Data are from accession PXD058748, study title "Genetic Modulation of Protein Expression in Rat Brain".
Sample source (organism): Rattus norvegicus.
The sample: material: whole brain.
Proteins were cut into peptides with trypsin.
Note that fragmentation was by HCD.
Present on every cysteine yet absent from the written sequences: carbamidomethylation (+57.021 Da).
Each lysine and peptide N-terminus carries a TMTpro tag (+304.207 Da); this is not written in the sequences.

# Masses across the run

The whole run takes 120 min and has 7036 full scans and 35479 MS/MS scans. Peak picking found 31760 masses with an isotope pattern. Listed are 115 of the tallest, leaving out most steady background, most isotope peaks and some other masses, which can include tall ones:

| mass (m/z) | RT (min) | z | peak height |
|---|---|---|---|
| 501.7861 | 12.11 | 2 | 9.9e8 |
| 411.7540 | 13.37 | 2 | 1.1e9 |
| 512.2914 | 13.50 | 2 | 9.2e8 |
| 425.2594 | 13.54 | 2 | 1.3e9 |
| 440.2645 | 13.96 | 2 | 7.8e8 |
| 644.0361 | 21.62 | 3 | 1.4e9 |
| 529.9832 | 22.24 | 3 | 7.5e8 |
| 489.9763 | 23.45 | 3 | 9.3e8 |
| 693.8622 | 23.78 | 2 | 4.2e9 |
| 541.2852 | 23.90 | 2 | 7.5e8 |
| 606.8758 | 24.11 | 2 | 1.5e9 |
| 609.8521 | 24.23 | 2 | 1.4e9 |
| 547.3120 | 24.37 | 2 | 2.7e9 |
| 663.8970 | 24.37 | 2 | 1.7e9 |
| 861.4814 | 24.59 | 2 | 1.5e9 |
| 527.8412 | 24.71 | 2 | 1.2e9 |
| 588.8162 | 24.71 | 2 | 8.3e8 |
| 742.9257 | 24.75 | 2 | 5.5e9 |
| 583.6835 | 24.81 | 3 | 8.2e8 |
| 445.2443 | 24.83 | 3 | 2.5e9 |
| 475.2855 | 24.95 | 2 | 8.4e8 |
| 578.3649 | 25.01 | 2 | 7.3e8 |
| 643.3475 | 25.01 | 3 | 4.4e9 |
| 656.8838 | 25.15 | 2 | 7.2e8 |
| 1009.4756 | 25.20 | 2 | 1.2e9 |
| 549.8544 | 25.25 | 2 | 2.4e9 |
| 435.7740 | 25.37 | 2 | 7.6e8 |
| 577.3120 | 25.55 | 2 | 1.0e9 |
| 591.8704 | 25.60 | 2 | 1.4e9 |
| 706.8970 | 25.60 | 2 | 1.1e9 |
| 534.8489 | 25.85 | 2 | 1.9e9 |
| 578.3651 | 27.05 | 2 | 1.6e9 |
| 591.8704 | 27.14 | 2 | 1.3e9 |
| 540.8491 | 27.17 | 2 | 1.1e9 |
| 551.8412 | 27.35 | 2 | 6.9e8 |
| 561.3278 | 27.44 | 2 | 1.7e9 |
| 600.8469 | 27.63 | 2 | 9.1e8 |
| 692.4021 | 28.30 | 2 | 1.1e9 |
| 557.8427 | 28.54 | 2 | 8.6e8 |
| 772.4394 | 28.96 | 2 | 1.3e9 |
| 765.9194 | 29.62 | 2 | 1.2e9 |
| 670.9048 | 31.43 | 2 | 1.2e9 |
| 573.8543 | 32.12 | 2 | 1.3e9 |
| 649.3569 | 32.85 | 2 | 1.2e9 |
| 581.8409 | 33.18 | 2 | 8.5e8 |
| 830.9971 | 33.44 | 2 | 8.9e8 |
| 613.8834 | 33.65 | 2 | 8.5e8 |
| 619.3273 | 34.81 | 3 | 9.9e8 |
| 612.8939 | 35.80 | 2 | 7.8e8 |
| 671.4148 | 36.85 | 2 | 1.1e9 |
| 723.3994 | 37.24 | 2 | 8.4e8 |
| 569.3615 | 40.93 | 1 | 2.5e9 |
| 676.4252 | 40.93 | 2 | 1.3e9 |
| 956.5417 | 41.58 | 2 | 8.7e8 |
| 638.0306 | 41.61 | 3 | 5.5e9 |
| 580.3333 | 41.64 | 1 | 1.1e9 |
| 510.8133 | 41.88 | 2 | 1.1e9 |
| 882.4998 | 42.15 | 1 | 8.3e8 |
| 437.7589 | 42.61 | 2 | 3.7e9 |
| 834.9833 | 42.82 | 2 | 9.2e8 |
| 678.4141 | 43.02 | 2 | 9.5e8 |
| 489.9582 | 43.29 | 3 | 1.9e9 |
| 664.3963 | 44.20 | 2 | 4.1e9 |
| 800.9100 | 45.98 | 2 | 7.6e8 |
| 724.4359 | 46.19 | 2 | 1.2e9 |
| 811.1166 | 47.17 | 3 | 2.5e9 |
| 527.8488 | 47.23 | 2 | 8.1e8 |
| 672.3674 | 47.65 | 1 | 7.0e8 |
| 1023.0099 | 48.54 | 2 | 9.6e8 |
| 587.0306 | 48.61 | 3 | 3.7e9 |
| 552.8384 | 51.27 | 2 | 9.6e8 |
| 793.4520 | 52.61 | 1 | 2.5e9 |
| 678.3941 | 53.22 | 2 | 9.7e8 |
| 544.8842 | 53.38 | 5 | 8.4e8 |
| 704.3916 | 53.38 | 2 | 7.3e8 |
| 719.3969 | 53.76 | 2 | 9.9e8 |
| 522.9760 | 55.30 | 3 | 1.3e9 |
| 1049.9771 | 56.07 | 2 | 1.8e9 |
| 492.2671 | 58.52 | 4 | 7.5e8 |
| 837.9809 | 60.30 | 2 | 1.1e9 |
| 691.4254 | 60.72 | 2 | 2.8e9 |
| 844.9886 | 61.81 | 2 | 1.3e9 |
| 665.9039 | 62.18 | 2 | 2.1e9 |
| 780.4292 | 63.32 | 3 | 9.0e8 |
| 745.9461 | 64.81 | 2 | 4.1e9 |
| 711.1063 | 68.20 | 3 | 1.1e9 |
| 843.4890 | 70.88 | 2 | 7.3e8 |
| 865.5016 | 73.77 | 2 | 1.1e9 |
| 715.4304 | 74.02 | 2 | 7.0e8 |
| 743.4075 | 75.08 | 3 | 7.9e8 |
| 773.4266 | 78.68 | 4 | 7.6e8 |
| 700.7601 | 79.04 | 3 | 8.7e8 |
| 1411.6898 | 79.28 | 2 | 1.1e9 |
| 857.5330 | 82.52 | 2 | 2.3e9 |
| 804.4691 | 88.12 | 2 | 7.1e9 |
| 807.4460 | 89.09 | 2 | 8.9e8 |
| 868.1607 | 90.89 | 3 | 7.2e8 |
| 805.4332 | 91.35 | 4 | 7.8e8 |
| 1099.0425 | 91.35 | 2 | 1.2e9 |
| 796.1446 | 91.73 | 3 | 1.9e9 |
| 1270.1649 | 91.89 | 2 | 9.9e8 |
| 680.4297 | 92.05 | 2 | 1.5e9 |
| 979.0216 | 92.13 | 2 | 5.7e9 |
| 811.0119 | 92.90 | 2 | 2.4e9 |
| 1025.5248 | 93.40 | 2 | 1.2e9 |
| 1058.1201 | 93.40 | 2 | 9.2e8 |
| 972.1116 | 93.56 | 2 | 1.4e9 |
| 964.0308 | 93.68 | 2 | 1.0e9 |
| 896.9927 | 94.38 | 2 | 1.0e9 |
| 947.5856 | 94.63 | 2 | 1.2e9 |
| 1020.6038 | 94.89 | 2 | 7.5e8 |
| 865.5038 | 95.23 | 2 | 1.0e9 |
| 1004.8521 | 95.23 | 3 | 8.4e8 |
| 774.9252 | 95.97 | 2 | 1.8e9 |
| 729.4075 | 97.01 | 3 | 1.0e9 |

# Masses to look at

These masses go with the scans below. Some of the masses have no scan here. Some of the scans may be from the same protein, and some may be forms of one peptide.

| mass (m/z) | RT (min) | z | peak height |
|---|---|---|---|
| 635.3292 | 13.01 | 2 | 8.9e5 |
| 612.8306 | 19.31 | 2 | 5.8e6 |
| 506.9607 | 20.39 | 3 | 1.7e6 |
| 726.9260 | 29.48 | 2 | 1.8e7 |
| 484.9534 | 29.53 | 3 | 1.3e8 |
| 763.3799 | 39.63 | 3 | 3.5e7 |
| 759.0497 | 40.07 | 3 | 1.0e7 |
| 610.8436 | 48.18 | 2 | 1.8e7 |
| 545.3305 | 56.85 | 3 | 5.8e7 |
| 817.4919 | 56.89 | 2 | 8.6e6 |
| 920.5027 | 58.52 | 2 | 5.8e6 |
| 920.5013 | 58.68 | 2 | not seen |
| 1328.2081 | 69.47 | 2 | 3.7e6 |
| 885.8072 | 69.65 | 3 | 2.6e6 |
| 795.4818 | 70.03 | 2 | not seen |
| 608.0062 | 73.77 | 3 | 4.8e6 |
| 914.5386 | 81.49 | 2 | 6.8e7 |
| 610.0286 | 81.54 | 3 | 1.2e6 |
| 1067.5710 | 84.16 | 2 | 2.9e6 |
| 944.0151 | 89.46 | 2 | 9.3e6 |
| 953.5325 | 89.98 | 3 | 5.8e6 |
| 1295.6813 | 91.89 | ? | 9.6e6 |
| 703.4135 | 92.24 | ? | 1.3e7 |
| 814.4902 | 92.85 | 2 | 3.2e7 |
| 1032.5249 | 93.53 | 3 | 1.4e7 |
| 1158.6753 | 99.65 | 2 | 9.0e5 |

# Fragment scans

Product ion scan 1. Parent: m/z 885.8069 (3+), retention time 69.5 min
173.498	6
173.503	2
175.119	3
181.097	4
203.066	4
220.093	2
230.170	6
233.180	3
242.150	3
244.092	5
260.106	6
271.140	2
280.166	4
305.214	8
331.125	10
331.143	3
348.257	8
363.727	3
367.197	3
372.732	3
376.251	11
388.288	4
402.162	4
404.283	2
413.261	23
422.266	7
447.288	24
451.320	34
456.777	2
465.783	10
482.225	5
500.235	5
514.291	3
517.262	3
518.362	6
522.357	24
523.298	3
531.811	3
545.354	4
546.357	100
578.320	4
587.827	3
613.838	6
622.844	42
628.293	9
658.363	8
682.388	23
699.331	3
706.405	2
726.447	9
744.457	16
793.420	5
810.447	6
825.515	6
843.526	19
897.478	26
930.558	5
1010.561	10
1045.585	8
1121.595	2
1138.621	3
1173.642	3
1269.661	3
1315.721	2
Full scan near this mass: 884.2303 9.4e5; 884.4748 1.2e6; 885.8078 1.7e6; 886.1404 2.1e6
Labelled peaks: y1 +K (451.320), y2 +A (522.357), y3 +C (682.388), y4 +Q (810.447), y5 +S (897.478), y6 +L (1010.561), y7 +Q (1138.621), y8 +M (1269.661), b1 +A (376.251), b2 +A (447.288), b3 +V (546.357), b5 +PT (744.457), b6 +V (843.526), b7 +S (930.558), b8 +D (1045.585), b9 +Q (1173.642), b11 +AA (1315.721), y4-NH3 (793.420), y7-NH3 (1121.595), b5-H2O (726.447), b6-H2O (825.515), a1 (348.257), a3 (518.362), int(SD) (203.066), int(QL) (242.150), int(DQ) (244.092), int(MQ) (260.106), int(QAA) (271.140), int(SDQ) (331.125), int(AMQ) (331.143), int(SDQA) (402.162), int(PTVSD) (500.235), int(PTVSDQ) (628.293), intact tag (305.214)
Matches:
* AAVPTVSDQAAAMQLSQCAK (0.99)
Source protein: Talin 2 (Tln2, D3ZA84)

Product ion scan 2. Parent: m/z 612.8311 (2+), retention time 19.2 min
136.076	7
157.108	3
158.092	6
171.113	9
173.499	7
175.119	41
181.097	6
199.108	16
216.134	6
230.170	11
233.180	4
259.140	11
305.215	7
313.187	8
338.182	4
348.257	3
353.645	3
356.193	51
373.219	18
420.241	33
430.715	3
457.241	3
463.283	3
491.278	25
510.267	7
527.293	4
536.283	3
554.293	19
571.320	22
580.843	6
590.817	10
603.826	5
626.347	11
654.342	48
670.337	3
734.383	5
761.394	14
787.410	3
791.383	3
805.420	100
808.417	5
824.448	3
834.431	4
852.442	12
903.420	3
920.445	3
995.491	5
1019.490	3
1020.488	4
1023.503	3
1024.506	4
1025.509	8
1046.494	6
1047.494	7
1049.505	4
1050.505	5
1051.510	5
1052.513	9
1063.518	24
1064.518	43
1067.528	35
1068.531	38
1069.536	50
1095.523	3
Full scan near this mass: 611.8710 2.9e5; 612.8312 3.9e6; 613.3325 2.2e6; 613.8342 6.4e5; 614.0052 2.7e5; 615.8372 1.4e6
Labelled peaks: y1 +R (175.119), y3 +PT (373.219), y5 +PT (571.320), y6 +Y (734.383), y7 +A (805.420), b1 +D (420.241), b2 +A (491.278), b3 +Y (654.342), b5 +PT (852.442), y1-H2O (157.108), y1-NH3 (158.092), y2-NH3 (259.140), y3-NH3 (356.193), y4-NH3 (457.241), y5-NH3 (554.293), y7-H2O (787.410), b5-H2O (834.431), a2 (463.283), a3 (626.347), a5 (824.448), p-H2O 2+ (603.826), int(PT-CO) (171.113), int(PT-H2O) (181.097), int(PT) (199.108), imm Y (136.076), intact tag (305.215)
Matches:
* DAYPTPTR (0.99)
Source protein: Oxysterol-binding protein (Osbpl8, A0A0G2JXN8)

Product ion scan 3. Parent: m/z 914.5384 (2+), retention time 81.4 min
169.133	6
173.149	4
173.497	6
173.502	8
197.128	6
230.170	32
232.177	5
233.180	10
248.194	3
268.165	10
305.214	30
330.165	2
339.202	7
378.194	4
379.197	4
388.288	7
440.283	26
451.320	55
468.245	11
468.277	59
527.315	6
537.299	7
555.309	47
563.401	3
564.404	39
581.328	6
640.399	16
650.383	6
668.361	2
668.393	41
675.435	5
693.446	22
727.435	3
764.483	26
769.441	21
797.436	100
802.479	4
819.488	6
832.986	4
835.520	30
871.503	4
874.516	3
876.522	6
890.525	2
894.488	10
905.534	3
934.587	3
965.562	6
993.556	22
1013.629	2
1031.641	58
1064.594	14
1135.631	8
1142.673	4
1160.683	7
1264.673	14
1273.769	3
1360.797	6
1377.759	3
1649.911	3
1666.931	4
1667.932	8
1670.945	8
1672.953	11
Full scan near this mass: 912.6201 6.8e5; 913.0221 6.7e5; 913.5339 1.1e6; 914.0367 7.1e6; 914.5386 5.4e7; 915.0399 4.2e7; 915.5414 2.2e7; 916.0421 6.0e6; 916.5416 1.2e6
Labelled peaks: y1 +K (451.320), y2 +L (564.404), y3 +E (693.446), y4 +A (764.483), y5 +A (835.520), y6 +V (934.587), y7 +P (1031.641), y8 +E (1160.683), y9 +L (1273.769), y10 +S (1360.797), b1 +Y (468.277), b2 +S (555.309), b3 +L (668.393), b4 +E (797.436), b5 +P (894.488), b6 +V (993.556), b7 +A (1064.594), b8 +A (1135.631), b9 +E (1264.673), b10 +L (1377.759), y3-H2O (675.435), y7-H2O (1013.629), y8-H2O (1142.673), b2-H2O (537.299), b3-H2O (650.383), a1 (440.283), a2 (527.315), a3 (640.399), a4 (769.441), a6 (965.562), p-H2O 2+ (905.534), int(PV-CO) (169.133), int(PV) (197.128), int(PVA) (268.165), int(SLE) (330.165), int(PVAA) (339.202), int(PVAAE) (468.245), int(PVAAEL) (581.328), intact tag (305.214)
Matches:
* YSLEPVAAELK (0.99)
Source protein: Phosphoglycerate kinase 1 (Pgk1, P16617)

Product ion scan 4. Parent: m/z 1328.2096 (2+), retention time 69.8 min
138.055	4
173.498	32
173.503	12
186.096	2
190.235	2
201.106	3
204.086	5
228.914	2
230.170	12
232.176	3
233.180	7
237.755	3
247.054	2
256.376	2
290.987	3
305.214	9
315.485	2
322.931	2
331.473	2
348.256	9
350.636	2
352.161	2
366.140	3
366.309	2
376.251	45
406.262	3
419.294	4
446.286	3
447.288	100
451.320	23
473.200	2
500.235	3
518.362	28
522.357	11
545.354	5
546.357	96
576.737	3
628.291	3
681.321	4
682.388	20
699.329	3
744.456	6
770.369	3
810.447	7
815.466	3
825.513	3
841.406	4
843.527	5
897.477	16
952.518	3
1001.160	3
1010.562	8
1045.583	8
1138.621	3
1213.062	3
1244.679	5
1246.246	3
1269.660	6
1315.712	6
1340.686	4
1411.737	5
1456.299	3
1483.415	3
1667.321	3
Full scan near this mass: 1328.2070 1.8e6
Same neutral mass as scan 1, in a different charge state and at about the same time. Recurring here: scan 1's y1, y2, y3, y4, y5, y6, y7 and y8.
Labelled peaks: y1 +K (451.320), y2 +A (522.357), y3 +C (682.388), y4 +Q (810.447), y5 +S (897.477), y6 +L (1010.562), y7 +Q (1138.621), y8 +M (1269.660), y9 +A (1340.686), y10 +A (1411.737), b1 +A (376.251), b2 +A (447.288), b3 +V (546.357), b5 +PT (744.456), b6 +V (843.527), b8 +SD (1045.583), b10 +QA (1244.679), b11 +A (1315.712), b6-H2O (825.513), a1 (348.256), a2 (419.294), a3 (518.362), int(PTVSD) (500.235), int(PTVSDQ) (628.291), intact tag (305.214)
Matches:
* AAVPTVSDQAAAMQLSQCAK (0.99)
Source protein: Talin 2 (Tln2, D3ZA84)

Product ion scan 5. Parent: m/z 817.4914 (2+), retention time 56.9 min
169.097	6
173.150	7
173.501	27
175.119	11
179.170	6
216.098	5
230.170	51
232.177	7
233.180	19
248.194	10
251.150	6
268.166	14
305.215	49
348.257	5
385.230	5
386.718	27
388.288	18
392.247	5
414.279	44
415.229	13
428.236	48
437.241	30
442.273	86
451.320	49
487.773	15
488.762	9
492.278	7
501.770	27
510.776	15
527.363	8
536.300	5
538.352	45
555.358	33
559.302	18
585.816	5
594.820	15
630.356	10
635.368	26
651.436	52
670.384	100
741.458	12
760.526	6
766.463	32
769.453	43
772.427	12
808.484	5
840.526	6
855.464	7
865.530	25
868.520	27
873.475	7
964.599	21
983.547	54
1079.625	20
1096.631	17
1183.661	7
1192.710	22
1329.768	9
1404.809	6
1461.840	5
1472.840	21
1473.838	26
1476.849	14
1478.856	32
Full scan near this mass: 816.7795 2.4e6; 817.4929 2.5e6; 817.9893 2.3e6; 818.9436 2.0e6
Labelled peaks: y1 +K (451.320), y2 +S (538.352), y3 +L (651.436), y4 +D (766.463), y5 +V (865.530), y6 +V (964.599), y7 +D (1079.625), y8 +L (1192.710), b1 +H (442.273), b2 +L (555.358), b3 +D (670.384), b4 +V (769.453), b4 2+ (385.230), b5 +V (868.520), b6 +D (983.547), b6 2+ (492.278), b7 +L (1096.631), b8 +S (1183.661), a1 (414.279), a2 (527.363), a4 (741.458), a5 (840.526), p-H2O 2+ (808.484), intact tag (305.215)
Matches:
* HLDVVDLSK (0.99)
Source protein: Leucine-rich repeat-containing protein 57 (Lrrc57, Q5FVI3)

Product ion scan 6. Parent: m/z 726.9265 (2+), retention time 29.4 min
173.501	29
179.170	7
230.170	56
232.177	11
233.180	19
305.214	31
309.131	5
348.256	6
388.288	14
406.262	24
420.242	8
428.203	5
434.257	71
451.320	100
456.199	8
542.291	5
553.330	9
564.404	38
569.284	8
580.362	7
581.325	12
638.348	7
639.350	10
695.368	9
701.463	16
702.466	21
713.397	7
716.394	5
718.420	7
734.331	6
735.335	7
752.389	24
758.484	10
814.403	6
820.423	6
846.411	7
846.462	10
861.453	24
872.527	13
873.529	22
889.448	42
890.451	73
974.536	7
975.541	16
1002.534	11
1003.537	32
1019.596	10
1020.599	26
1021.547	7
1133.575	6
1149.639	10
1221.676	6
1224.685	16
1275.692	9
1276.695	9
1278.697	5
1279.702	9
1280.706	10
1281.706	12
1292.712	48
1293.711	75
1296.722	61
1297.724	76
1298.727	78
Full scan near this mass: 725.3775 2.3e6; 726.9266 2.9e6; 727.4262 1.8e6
Labelled peaks: y1 +K (451.320), y2 +I (564.404), y3 +H (701.463), y4 +G (758.484), y6 +GG (872.527), y7 +F (1019.596), b1 +E (434.257), b2 +F (581.325), b3 +G (638.348), b4 +G (695.368), b5 +G (752.389), b6 +H (889.448), b7 +I (1002.534), a1 (406.262), a2 (553.330), a6 (861.453), a7 (974.536), p-NH3 2+ (718.420), int(GGGH) (309.131), intact tag (305.214)
Matches:
* EFGGGHIK (0.99)
Source protein: Twinfilin-1 (Twf1, Q5RJR2)

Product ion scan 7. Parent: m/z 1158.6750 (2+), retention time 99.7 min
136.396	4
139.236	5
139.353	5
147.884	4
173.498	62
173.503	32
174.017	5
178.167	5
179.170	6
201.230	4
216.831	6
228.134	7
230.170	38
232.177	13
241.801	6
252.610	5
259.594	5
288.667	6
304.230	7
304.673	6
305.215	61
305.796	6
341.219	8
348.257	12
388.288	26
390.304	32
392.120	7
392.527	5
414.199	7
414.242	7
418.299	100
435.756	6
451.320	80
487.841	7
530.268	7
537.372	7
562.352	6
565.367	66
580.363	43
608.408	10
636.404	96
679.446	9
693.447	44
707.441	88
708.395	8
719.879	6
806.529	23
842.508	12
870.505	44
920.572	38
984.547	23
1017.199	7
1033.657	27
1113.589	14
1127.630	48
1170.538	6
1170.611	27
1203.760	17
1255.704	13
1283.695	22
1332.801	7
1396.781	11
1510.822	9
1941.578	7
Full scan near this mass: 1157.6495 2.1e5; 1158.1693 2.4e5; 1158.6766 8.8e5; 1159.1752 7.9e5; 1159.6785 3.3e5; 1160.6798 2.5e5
Labelled peaks: y1 +K (451.320), y2 +E (580.363), y3 +L (693.447), y4 +L (806.529), y5 +N (920.572), y6 +I (1033.657), y8 +GI (1203.760), y9 +E (1332.801), b1 +L (418.299), b2 +F (565.367), b3 +A (636.404), b4 +A (707.441), b5 +Y (870.505), b6 +N (984.547), b7 +E (1113.589), b8 +G (1170.611), b9 +I (1283.695), b10 +I (1396.781), b11 +N (1510.822), y2-H2O (562.352), a1 (390.304), a2 (537.372), a3 (608.408), a4 (679.446), a5 (842.508), a9 (1255.704), int(IN) (228.134), int(IIN) (341.219), int(NEGI) (414.199), intact tag (305.215)
Matches:
* LFAAYNEGIINLLEK (0.99)
Source protein: Phosphatidylinositol-binding clathrin assembly protein (Picalm, O55012)

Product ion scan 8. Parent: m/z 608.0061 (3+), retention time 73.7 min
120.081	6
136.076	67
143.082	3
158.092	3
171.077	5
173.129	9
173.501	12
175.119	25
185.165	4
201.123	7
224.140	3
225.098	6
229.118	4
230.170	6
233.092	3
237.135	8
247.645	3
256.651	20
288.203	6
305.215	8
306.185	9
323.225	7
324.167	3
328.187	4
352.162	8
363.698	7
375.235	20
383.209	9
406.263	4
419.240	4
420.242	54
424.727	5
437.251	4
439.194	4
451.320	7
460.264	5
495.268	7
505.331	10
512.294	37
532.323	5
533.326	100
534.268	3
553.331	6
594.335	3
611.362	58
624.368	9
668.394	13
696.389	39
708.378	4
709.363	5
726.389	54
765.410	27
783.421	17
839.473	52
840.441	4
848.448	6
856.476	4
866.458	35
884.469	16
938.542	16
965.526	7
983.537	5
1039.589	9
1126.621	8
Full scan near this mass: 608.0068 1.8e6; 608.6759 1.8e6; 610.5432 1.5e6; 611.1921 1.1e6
Labelled peaks: y1 +R (175.119), y2 +L (288.203), y3 +S (375.235), y4 +H (512.294), y4 2+ (256.651), y5 +V (611.362), y5 2+ (306.185), y6 +D (726.389), y6 2+ (363.698), y7 +I (839.473), y8 +V (938.542), y9 +T (1039.589), y10 +S (1126.621), b1 +D (420.242), b2 +L (533.326), b3 +Y (696.389), b4 +S (783.421), b5 +T (884.469), b6 +V (983.537), y1-NH3 (158.092), y4-NH3 (495.268), y4-H2O 2+ (247.645), y5-NH3 (594.335), y6-H2O (708.378), y6-NH3 (709.363), b4-H2O (765.410), b5-H2O (866.458), b6-H2O (965.526), a2 (505.331), a3 (668.394), a5 (856.476), int(TV-CO) (173.129), int(TV) (201.123), int(HS) (225.098), int(ID) (229.118), int(VH) (237.135), int(VHS) (324.167), int(VID) (328.187), int(DVH) (352.162), int(VHSL) (437.251), int(DVHS) (439.194), imm Y (136.076), intact tag (305.215)
Matches:
* DLYSTVIDVHSLR (0.99)
Source protein: Transmembrane protein 200C (Tmem200c, M0R5E3)

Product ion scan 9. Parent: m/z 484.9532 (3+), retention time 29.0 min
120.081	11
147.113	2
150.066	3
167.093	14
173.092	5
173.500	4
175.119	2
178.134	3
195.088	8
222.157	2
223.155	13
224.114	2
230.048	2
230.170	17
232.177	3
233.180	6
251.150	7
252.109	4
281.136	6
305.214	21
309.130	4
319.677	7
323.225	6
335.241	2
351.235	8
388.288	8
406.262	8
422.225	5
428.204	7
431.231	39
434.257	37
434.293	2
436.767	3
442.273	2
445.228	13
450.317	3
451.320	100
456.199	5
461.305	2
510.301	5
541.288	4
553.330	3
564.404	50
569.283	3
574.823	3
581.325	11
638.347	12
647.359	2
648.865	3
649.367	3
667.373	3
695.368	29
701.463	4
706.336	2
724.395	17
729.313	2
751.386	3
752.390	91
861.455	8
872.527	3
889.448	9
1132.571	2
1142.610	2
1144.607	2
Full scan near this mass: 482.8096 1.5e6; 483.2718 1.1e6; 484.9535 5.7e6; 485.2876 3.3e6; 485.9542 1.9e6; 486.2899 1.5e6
Same neutral mass as scan 6, at another charge and at about the same time. Recurring here: that scan's b3, b4, b5, b6, y1, y2, y3 and y6.
Labelled peaks: y1 +K (451.320), y2 +I (564.404), y3 +H (701.463), y3 2+ (351.235), y6 +GGG (872.527), y6 2+ (436.767), y7 2+ +F (510.301), b1 +E (434.257), b2 +F (581.325), b3 +G (638.347), b4 +G (695.368), b5 +G (752.390), b6 +H (889.448), b6 2+ (445.228), y1-NH3 (434.293), a1 (406.262), a2 (553.330), a4 (667.373), a5 (724.395), a6 (861.455), int(GH-CO) (167.093), int(GH) (195.088), int(HI-CO) (223.155), int(HI) (251.150), int(GGH) (252.109), int(GGGH) (309.130), imm F (120.081), intact tag (305.214)
Matches:
* EFGGGHIK (0.99)
Source protein: Twinfilin-1 (Twf1, Q5RJR2)

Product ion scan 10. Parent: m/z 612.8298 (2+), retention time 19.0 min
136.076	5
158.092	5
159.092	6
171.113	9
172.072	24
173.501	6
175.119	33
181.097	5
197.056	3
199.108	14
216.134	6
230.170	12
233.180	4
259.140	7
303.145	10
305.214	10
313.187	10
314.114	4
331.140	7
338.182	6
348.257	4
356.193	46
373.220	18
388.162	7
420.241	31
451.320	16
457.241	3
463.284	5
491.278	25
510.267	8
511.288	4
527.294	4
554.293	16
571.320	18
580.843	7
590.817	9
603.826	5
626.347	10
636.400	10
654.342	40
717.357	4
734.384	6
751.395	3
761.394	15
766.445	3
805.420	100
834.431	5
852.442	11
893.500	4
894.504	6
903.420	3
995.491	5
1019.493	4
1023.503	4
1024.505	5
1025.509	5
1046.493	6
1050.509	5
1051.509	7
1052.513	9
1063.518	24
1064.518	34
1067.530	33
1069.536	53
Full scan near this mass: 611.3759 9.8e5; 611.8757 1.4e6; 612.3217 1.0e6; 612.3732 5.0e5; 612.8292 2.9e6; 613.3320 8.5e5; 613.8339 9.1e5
The same precursor as scan 2 and at about the same time. Shared peaks include that scan's b2, b3, b5, y1, y3, y5, y6 and y7.
Labelled peaks: y1 +R (175.119), y3 +PT (373.220), y5 +PT (571.320), y6 +Y (734.384), y7 +A (805.420), b1 +D (420.241), b2 +A (491.278), b3 +Y (654.342), b4 +P (751.395), b5 +T (852.442), y1-NH3 (158.092), y2-NH3 (259.140), y3-NH3 (356.193), y4-NH3 (457.241), y5-NH3 (554.293), y6-NH3 (717.357), b5-H2O (834.431), a2 (463.284), a3 (626.347), p-H2O 2+ (603.826), int(PT-CO) (171.113), int(PT-H2O) (181.097), int(PT) (199.108), imm Y (136.076), intact tag (305.214)
Matches:
* DAYPTPTR (0.99)
Source protein: Oxysterol-binding protein (Osbpl8, A0A0G2JXN8)

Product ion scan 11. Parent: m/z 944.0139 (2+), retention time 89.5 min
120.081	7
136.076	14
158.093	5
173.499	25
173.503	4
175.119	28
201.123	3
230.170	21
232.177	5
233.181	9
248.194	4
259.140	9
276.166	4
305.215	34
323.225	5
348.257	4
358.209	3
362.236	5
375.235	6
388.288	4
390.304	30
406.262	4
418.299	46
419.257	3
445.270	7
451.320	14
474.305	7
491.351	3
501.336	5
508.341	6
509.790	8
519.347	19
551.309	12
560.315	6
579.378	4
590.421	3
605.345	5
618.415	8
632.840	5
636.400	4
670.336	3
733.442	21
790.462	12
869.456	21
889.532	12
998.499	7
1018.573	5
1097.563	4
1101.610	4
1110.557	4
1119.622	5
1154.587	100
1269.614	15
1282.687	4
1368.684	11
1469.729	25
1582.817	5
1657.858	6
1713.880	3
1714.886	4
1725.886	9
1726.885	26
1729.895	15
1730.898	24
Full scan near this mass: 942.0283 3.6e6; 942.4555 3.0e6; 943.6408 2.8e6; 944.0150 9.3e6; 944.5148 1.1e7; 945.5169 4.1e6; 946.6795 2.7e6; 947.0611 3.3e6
Labelled peaks: y1 +R (175.119), y2 +T (276.166), y3 +V (375.235), y4 +V (474.305), y5 +M (605.345), y7 +TY (869.456), y8 +E (998.499), y9 +V (1097.563), y10 +G (1154.587), y11 +D (1269.614), y12 +V (1368.684), y13 +T (1469.729), b1 +L (418.299), b2 +T (519.347), b3 +V (618.415), b4 +D (733.442), b5 +G (790.462), b6 +V (889.532), b7 +E (1018.573), b8 +T (1119.622), b9 +Y (1282.687), y1-NH3 (158.093), y2-NH3 (259.140), y3-NH3 (358.209), b2-H2O (501.336), b8-H2O (1101.610), a1 (390.304), a2 (491.351), a3 (590.421), int(TV) (201.123), imm Y (136.076), intact tag (305.215)
Matches:
* LTVDGVETYMVVTR (0.99)
Source protein: Phosphatidylinositol 5-phosphate 4-kinase type-2 beta (Pip4k2b, O88377)

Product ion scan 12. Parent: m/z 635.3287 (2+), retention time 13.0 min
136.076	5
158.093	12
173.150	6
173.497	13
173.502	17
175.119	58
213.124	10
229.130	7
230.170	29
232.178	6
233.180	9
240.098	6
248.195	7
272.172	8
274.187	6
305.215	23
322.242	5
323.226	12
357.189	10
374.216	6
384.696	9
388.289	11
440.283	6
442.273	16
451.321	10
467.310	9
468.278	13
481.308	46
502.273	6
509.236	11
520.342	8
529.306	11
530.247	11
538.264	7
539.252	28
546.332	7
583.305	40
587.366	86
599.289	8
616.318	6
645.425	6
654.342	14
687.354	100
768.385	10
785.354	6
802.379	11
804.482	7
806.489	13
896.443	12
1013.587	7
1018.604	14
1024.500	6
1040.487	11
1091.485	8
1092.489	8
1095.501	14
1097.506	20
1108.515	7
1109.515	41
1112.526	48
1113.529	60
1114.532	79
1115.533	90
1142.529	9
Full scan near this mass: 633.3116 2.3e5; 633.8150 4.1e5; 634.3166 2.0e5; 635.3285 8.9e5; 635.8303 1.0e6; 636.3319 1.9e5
Labelled peaks: y1 +R (175.119), y3 +QA (374.216), y4 +Q (502.273), y5 +N (616.318), y6 +A (687.354), y7 +D (802.379), b1 +Y (468.278), b2 +D (583.305), b3 +A (654.342), b4 +N (768.385), b5 +Q (896.443), b6 +Q (1024.500), y1-NH3 (158.093), y2-NH3 (229.130), y3-NH3 (357.189), y5-NH3 (599.289), y7-NH3 (785.354), a1 (440.283), imm Y (136.076), intact tag (305.215)
Matches:
* YDANQQAR (0.99)
Source protein: Solute carrier family 35 member E1 (Slc35e1, P0C6B1)

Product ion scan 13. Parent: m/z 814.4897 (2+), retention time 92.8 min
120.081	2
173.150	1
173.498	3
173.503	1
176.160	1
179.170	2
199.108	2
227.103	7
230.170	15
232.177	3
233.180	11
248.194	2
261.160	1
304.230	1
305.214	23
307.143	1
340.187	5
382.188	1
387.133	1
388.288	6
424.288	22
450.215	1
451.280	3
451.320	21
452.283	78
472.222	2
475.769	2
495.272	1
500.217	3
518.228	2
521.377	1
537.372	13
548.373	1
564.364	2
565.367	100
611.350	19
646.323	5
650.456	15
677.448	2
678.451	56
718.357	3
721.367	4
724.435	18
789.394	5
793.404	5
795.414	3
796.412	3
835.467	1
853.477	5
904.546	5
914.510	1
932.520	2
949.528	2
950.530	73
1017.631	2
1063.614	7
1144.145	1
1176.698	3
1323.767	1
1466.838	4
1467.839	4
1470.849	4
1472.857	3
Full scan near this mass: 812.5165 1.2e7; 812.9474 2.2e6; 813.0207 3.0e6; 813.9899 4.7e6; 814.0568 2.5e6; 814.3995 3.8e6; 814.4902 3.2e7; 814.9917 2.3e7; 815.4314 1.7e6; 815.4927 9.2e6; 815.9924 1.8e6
Labelled peaks: y1 +K (451.320), y2 +C (611.350), y3 +L (724.435), y4 +E (853.477), y5 +P (950.530), y5 2+ (475.769), y6 +I (1063.614), y7 +L (1176.698), b1 +F (452.283), b2 +L (565.367), b3 +I (678.451), b5 +PE (904.546), b6 +L (1017.631), y4-H2O (835.467), y5-H2O (932.520), a1 (424.288), a2 (537.372), a3 (650.456), int(PE-CO) (199.108), int(PE) (227.103), int(IPE) (340.187), int(PELC) (500.217), imm F (120.081), intact tag (305.214)
Matches:
* FLIPELCK (0.99)
Source protein: Methylthioribulose-1-phosphate dehydratase (Apip, D3ZUI1)

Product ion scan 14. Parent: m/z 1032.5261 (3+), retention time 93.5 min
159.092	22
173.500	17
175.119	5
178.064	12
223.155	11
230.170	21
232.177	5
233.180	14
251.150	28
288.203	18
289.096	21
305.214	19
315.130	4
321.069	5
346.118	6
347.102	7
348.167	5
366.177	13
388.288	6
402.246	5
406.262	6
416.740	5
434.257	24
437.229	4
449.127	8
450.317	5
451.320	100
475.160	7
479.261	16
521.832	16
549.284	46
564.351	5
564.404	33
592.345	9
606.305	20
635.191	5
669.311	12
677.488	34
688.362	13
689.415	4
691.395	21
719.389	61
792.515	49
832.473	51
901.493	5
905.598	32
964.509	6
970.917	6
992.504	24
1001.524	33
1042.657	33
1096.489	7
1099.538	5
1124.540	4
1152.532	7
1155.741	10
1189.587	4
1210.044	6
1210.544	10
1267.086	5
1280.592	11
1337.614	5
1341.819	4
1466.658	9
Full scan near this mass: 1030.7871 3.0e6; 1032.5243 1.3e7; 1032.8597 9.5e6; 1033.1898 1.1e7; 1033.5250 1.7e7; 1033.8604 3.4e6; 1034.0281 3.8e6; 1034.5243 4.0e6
Labelled peaks: y1 +K (451.320), y2 +I (564.404), y3 +L (677.488), y4 +D (792.515), y5 +L (905.598), y6 +H (1042.657), y6 2+ (521.832), y7 +L (1155.741), y8 +W (1341.819), b1 +E (434.257), b2 +D (549.284), b3 +G (606.305), b4 +I (719.389), b5 +L (832.473), b6 +C (992.504), b7 +C (1152.532), b8 +Q (1280.592), b9 +G (1337.614), b10 +E (1466.658), b17 2+ (1210.044), a1 (406.262), a4 (691.395), a6 (964.509), a7 (1124.540), int(LH-CO) (223.155), int(LH) (251.150), int(CQ) (289.096), int(QGE) (315.130), int(CC) (321.069), int(CQG) (346.118), int(GEC) (347.102), int(HLD) (366.177), int(WLH) (437.229), int(CCQ) (449.127), int(CQGE) (475.160), int(LHLD) (479.261), imm W (159.092), intact tag (305.214), b17 2+ isotope (1210.544)
Matches:
* EDGILCCQGECQWLHLDLIK (0.99)
Source protein: Spermidine synthase (Srm, M0RCX8)

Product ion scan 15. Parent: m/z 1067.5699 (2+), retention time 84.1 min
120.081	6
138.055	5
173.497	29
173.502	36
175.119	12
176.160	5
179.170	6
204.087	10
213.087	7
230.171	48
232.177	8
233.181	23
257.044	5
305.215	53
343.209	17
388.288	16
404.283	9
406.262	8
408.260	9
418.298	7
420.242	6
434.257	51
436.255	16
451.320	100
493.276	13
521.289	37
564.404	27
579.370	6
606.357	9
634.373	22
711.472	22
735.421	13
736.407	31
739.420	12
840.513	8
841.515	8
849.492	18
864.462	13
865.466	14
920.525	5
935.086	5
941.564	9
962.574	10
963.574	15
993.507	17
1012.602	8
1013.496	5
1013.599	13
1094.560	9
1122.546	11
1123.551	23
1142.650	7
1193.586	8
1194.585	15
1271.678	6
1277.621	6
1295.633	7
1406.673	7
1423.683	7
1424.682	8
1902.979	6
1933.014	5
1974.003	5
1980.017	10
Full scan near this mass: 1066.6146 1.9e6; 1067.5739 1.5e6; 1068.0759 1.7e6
Labelled peaks: y1 +K (451.320), y2 +L (564.404), y3 +F (711.472), y4 +E (840.513), y5 +T (941.564), y6 +A (1012.602), b1 +E (434.257), b2 +S (521.289), b3 +L (634.373), b4 +T (735.421), b5 +E (864.462), b6 +E (993.507), b7 +E (1122.546), b8 +A (1193.586), b10 +TE (1423.683), a1 (406.262), a7 (1094.560), imm F (120.081), intact tag (305.215), y4 isotope (841.515), b5 isotope (865.466), b10 isotope (1424.682)
Matches:
* ESLTEEEATEFLK (0.99)
Source protein: Death-associated protein kinase 1 (Dapk1, A0A0G2K5V8)

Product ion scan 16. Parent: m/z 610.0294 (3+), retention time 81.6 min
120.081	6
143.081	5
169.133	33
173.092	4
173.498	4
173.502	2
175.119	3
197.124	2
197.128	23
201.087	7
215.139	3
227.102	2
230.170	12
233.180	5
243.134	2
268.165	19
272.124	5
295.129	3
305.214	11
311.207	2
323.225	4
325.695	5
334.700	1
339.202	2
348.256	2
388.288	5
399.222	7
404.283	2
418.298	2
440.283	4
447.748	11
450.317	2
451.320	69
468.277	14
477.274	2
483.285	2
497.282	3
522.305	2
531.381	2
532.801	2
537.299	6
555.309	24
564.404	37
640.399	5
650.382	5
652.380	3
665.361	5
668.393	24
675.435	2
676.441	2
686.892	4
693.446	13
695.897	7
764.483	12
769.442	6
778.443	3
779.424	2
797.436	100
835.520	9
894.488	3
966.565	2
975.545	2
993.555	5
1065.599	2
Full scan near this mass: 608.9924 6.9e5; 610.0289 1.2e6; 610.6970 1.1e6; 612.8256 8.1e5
The same neutral mass as scan 3, at another charge and at about the same time. The peaks in common include scan 3's b4, b5, b6, y1, y2, y3, y4 and y5.
Labelled peaks: y1 +K (451.320), y2 +L (564.404), y3 +E (693.446), y4 +A (764.483), y5 +A (835.520), b1 +Y (468.277), b2 +S (555.309), b3 +L (668.393), b4 +E (797.436), b5 +P (894.488), b6 +V (993.555), y3-H2O (675.435), b2-H2O (537.299), b3-H2O (650.382), b4-H2O (779.424), b6-H2O (975.545), a1 (440.283), a3 (640.399), a4 (769.442), int(AA) (143.081), int(PV-CO) (169.133), int(AE-CO) (173.092), int(PV) (197.128), int(AE) (201.087), int(LE-CO) (215.139), int(EP) (227.102), int(LE) (243.134), int(PVA) (268.165), int(AAE) (272.124), int(PVAA) (339.202), intact tag (305.214)
Matches:
* YSLEPVAAELK (0.99)
Source protein: Phosphoglycerate kinase 1 (Pgk1, P16617)

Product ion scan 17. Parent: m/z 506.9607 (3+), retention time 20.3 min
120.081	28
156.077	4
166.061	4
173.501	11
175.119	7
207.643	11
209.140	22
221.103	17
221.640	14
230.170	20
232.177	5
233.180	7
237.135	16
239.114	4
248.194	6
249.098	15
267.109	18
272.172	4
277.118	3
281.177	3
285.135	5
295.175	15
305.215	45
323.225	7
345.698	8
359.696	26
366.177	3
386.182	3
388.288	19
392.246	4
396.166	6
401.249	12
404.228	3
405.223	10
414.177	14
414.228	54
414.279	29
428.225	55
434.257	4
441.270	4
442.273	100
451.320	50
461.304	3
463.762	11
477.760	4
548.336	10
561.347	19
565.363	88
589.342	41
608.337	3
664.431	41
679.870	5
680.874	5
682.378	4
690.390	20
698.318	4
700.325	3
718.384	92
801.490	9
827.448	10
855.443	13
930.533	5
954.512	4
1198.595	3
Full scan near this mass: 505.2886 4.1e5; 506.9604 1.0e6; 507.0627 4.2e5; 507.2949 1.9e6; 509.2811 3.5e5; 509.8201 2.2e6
Labelled peaks: y1 +K (451.320), y2 +N (565.363), y3 +V (664.431), y4 +H (801.490), y4 2+ (401.249), y5 +E (930.533), b1 +H (442.273), b1 2+ (221.640), b2 +F (589.342), b2 2+ (295.175), b3 +E (718.384), b3 2+ (359.696), b4 +H (855.443), b4 2+ (428.225), b5 +V (954.512), b5 2+ (477.760), y2-NH3 (548.336), a1 (414.279), a2 (561.347), a3 (690.390), a4 (827.448), int(HV-CO) (209.140), int(HV) (237.135), int(EH-CO) (239.114), int(EH-H2O) (249.098), int(EH) (267.109), int(FE) (277.118), int(EHV) (366.177), int(FEH-H2O) (396.166), int(FEH) (414.177), imm F (120.081), intact tag (305.215)
Matches:
* HFEHVNK (0.99)
Source protein: Phosphodiesterase (Pde8a, Q76KC6)

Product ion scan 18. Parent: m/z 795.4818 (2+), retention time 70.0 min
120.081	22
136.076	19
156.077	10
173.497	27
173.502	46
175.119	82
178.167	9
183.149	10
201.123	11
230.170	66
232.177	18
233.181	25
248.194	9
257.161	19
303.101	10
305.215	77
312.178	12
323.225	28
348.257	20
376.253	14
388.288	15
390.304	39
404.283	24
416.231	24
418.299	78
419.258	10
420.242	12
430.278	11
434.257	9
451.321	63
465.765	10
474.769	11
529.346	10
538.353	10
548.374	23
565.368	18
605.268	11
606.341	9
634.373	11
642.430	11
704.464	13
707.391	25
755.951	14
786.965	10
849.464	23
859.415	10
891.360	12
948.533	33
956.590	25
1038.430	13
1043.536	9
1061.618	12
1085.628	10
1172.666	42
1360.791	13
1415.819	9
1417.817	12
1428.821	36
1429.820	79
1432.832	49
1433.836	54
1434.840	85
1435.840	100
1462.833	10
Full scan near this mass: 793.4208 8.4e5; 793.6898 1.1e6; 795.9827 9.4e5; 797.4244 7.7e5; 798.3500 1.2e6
Labelled peaks: y1 +R (175.119), y4 +GVV (430.278), y5 +V (529.346), y6 +I (642.430), y9 +NTV (956.590), y10 +E (1085.628), y11 +S (1172.666), b1 +L (418.299), b3 +SE (634.373), b5 +NT (849.464), b6 +V (948.533), b7 +I (1061.618), y2-NH3 (257.161), a1 (390.304), p-NH3 2+ (786.965), intact tag (305.215)
Matches:
* LSENTVIVGVVR (0.99)
Source protein: Phosphodiesterase (Pde8a, Q76KC6)

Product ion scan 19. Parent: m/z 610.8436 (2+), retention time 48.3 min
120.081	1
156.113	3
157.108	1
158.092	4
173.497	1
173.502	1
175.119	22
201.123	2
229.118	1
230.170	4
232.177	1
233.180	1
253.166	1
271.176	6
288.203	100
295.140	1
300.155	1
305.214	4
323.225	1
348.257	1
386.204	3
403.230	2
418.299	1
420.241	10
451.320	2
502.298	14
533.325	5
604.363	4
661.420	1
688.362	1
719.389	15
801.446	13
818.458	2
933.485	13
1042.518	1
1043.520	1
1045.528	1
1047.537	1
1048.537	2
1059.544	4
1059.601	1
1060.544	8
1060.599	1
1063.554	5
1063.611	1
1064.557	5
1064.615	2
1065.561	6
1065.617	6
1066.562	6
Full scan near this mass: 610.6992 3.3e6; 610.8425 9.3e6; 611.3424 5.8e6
Labelled peaks: y1 +R (175.119), y2 +L (288.203), y3 +D (403.230), y4 +V (502.298), y6 +AD (688.362), y7 +L (801.446), b1 +D (420.241), b2 +L (533.325), b3 +A (604.363), b4 +D (719.389), b5 +V (818.458), b6 +D (933.485), y1-H2O (157.108), y1-NH3 (158.092), y2-NH3 (271.176), y3-NH3 (386.204), int(DL-CO) (201.123), int(DL) (229.118), int(LAD) (300.155), intact tag (305.214)
Matches:
* DLADVDLR (0.99)
Source protein: Rho GTPase-activating protein 35 (Arhgap35, P81128)

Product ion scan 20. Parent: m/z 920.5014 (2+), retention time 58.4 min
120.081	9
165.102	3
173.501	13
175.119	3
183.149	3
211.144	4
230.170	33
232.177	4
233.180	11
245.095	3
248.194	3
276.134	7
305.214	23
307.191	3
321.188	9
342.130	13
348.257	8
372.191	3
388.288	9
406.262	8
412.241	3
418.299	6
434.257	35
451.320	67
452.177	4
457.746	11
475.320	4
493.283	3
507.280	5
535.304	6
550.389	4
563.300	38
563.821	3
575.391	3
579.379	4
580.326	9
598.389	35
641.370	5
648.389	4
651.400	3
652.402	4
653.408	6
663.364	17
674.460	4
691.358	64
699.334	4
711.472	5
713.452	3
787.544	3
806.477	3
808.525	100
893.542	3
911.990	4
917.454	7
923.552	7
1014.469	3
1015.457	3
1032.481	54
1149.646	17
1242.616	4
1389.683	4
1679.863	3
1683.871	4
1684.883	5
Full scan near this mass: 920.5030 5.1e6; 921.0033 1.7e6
Labelled peaks: y1 +K (451.320), y2 +F (598.389), y3 +L (711.472), y4 +P (808.525), y5 +D (923.552), y7 +PE (1149.646), b1 +E (434.257), b2 +E (563.300), b3 +Q (691.358), b5 +PE (917.454), b6 +D (1032.481), b8 +PL (1242.616), b9 +F (1389.683), b6-H2O (1014.469), b6-NH3 (1015.457), a1 (406.262), a2 (535.304), a3 (663.364), p-NH3 2+ (911.990), int(PL-CO) (183.149), int(PL) (211.144), int(PED) (342.130), int(PEDPLF) (699.334), imm F (120.081), intact tag (305.214)
Matches:
* EEQPEDPLFK (0.99)
Source protein: Dehydrogenase/reductase SDR family member 1 (Dhrs1, F7F1T8)

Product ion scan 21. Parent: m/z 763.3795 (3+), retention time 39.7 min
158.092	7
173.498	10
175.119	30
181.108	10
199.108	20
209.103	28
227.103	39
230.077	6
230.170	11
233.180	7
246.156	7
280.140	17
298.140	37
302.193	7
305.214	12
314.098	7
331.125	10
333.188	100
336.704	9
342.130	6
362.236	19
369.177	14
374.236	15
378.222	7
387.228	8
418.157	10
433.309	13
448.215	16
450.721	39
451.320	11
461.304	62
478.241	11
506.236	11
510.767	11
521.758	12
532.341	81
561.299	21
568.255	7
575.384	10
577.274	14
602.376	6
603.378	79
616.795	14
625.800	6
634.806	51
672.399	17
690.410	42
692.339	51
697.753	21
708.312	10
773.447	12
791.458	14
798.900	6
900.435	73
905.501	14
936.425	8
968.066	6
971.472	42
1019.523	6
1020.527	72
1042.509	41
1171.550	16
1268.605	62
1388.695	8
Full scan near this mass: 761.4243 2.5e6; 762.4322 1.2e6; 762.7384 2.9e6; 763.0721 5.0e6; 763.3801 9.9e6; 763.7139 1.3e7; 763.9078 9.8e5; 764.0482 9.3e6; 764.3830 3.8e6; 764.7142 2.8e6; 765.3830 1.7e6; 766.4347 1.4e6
Labelled peaks: y1 +R (175.119), y2 +A (246.156), y3 +S (333.188), y4 +D (448.215), y5 +L (561.299), y6 +M (692.339), y8 +HA (900.435), y8 2+ (450.721), y9 +A (971.472), y10 +A (1042.509), y10 2+ (521.758), y11 +E (1171.550), y12 +P (1268.605), y12 2+ (634.806), b1 +G (362.236), b2 +V (461.304), b3 +A (532.341), b4 +A (603.378), b5 +S (690.410), b6 +T (791.458), b7 +N (905.501), b8 +D (1020.527), b12 (1388.695), b14 2+ +HA (798.900), y1-NH3 (158.092), y11-H2O 2+ (577.274), y12-H2O 2+ (625.800), b5-H2O (672.399), b6-H2O (773.447), a2 (433.309), a4 (575.384), int(AH-CO) (181.108), int(PE-CO) (199.108), int(AH) (209.103), int(PE) (227.103), int(ND) (230.077), int(AAH) (280.140), int(PEA) (298.140), int(TND) (331.125), int(DPE) (342.130), int(PEAA) (369.177), int(STND) (418.157), int(PEAAH) (506.236), intact tag (305.214)
Matches:
* GVAASTNDPEAAHAMLDSAR (0.99)
Source protein: Talin 2 (Tln2, D3ZA84)

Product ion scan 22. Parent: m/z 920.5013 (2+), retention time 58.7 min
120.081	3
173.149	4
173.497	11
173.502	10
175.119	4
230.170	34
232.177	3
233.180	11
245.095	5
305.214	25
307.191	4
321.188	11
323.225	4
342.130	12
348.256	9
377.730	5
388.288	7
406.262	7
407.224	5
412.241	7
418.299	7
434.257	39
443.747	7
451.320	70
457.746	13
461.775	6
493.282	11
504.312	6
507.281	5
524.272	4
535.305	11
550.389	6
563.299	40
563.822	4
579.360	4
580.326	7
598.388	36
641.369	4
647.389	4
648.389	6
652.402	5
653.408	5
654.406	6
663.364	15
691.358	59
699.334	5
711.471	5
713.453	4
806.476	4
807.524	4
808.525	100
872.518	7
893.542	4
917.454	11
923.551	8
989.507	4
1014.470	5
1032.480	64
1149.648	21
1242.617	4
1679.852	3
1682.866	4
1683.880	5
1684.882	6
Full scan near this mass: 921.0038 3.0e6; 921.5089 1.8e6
Same precursor as scan 20 and at about the same time. Recurring here: scan 20's b6, b8, y1, y2, y3, y4, y5 and y7.
Labelled peaks: y1 +K (451.320), y2 +F (598.388), y3 +L (711.471), y4 +P (808.525), y5 +D (923.551), y7 +PE (1149.648), b1 +E (434.257), b2 +E (563.299), b3 +Q (691.358), b5 +PE (917.454), b6 +D (1032.480), b8 +PL (1242.617), b6-H2O (1014.470), a1 (406.262), a2 (535.305), a3 (663.364), int(PED) (342.130), int(PEDPLF) (699.334), imm F (120.081), intact tag (305.214)
Matches:
* EEQPEDPLFK (0.99)
Source protein: Dehydrogenase/reductase SDR family member 1 (Dhrs1, F7F1T8)

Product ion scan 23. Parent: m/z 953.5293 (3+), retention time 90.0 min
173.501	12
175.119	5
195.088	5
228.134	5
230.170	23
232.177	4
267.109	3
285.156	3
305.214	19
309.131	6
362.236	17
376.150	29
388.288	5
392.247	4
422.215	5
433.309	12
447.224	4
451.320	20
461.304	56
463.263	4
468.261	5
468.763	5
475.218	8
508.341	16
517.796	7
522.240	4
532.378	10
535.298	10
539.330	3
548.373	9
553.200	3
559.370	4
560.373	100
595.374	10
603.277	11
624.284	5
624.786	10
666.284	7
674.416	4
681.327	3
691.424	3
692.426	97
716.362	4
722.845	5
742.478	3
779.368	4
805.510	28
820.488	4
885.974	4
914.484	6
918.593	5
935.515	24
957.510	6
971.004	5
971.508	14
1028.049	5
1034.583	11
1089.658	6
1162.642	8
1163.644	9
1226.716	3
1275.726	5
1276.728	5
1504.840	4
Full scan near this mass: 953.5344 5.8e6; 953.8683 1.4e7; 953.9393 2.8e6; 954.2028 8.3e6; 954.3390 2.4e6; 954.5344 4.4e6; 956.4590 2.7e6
Labelled peaks: y1 +K (451.320), y2 +G (508.341), y3 +S (595.374), y4 +P (692.426), y5 +L (805.510), y6 +I (918.593), y8 +GN (1089.658), y9 +H (1226.716), b1 +G (362.236), b2 +V (461.304), b3 +V (560.373), b5 +PY (820.488), b6 +D (935.515), b7 +V (1034.583), b8 +Q (1162.642), b9 +I (1275.726), b15 2+ (971.004), y4-H2O (674.416), a2 (433.309), a3 (532.378), int(HG) (195.088), int(VQ) (228.134), int(EH) (267.109), int(GNI) (285.156), int(HGN) (309.131), int(PYD) (376.150), int(HGNI) (422.215), int(VPYD) (475.218), int(PYDVQ) (603.277), int(PYDVQI) (716.362), intact tag (305.214), b8 isotope (1163.644), b9 isotope (1276.728)
Matches:
* GVVPYDVQIIDEHGNILPSGK (0.90)
Source protein: Acyl-coenzyme A synthetase ACSM4, mitochondrial (Acsm4, Q7TN78)

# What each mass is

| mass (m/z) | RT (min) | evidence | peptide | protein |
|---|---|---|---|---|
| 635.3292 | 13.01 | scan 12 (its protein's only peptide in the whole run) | YDANQQAR | Slc35e1 (rests on one peptide) |
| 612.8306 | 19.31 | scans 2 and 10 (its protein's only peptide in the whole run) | DAYPTPTR | Osbpl8 (rests on one peptide) |
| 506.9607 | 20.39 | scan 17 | HFEHVNK | Pde8a |
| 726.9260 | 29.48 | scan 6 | EFGGGHIK | Twf1 |
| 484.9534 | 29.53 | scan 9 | EFGGGHIK | Twf1 |
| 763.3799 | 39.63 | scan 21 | GVAASTNDPEAAHAMLDSAR | Tln2 |
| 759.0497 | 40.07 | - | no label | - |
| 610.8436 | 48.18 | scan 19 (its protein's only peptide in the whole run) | DLADVDLR | Arhgap35 (rests on one peptide) |
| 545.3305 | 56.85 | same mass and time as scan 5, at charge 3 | HLDVVDLSK | Lrrc57 |
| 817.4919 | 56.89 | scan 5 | HLDVVDLSK | Lrrc57 |
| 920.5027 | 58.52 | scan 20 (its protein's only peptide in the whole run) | EEQPEDPLFK | Dhrs1 (rests on one peptide) |
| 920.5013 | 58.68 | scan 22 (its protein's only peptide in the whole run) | EEQPEDPLFK | Dhrs1 (rests on one peptide) |
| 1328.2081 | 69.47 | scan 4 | AAVPTVSDQAAAMQLSQCAK | Tln2 |
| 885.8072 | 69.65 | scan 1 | AAVPTVSDQAAAMQLSQCAK | Tln2 |
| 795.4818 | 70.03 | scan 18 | LSENTVIVGVVR | Pde8a |
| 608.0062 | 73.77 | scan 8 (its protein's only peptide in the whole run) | DLYSTVIDVHSLR | Tmem200c (rests on one peptide) |
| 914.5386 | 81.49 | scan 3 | YSLEPVAAELK | Pgk1 |
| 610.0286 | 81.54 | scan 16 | YSLEPVAAELK | Pgk1 |
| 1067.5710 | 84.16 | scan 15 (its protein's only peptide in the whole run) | ESLTEEEATEFLK | Dapk1 (rests on one peptide) |
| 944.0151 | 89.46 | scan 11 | LTVDGVETYMVVTR | Pip4k2b |
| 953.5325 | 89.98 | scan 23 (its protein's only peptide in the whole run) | GVVPYDVQIIDEHGNILPSGK | Acsm4 (rests on one peptide) |
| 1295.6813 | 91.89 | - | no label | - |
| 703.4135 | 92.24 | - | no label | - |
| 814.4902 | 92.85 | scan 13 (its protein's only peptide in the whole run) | FLIPELCK | Apip (rests on one peptide) |
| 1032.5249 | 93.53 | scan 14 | EDGILCCQGECQWLHLDLIK | Srm |
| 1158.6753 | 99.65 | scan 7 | LFAAYNEGIINLLEK | Picalm |

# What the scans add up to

- Scans 1, 4 and 21: 2 peptides of Talin 2 (Tln2, D3ZA84). These scans cover residues 1010-1029 and 1141-1160 of its 2559 residues.
- Scans 17 and 18: 2 peptides of Phosphodiesterase (Pde8a, Q76KC6). These scans cover residues 146-157 and 666-672 of its 823 residues.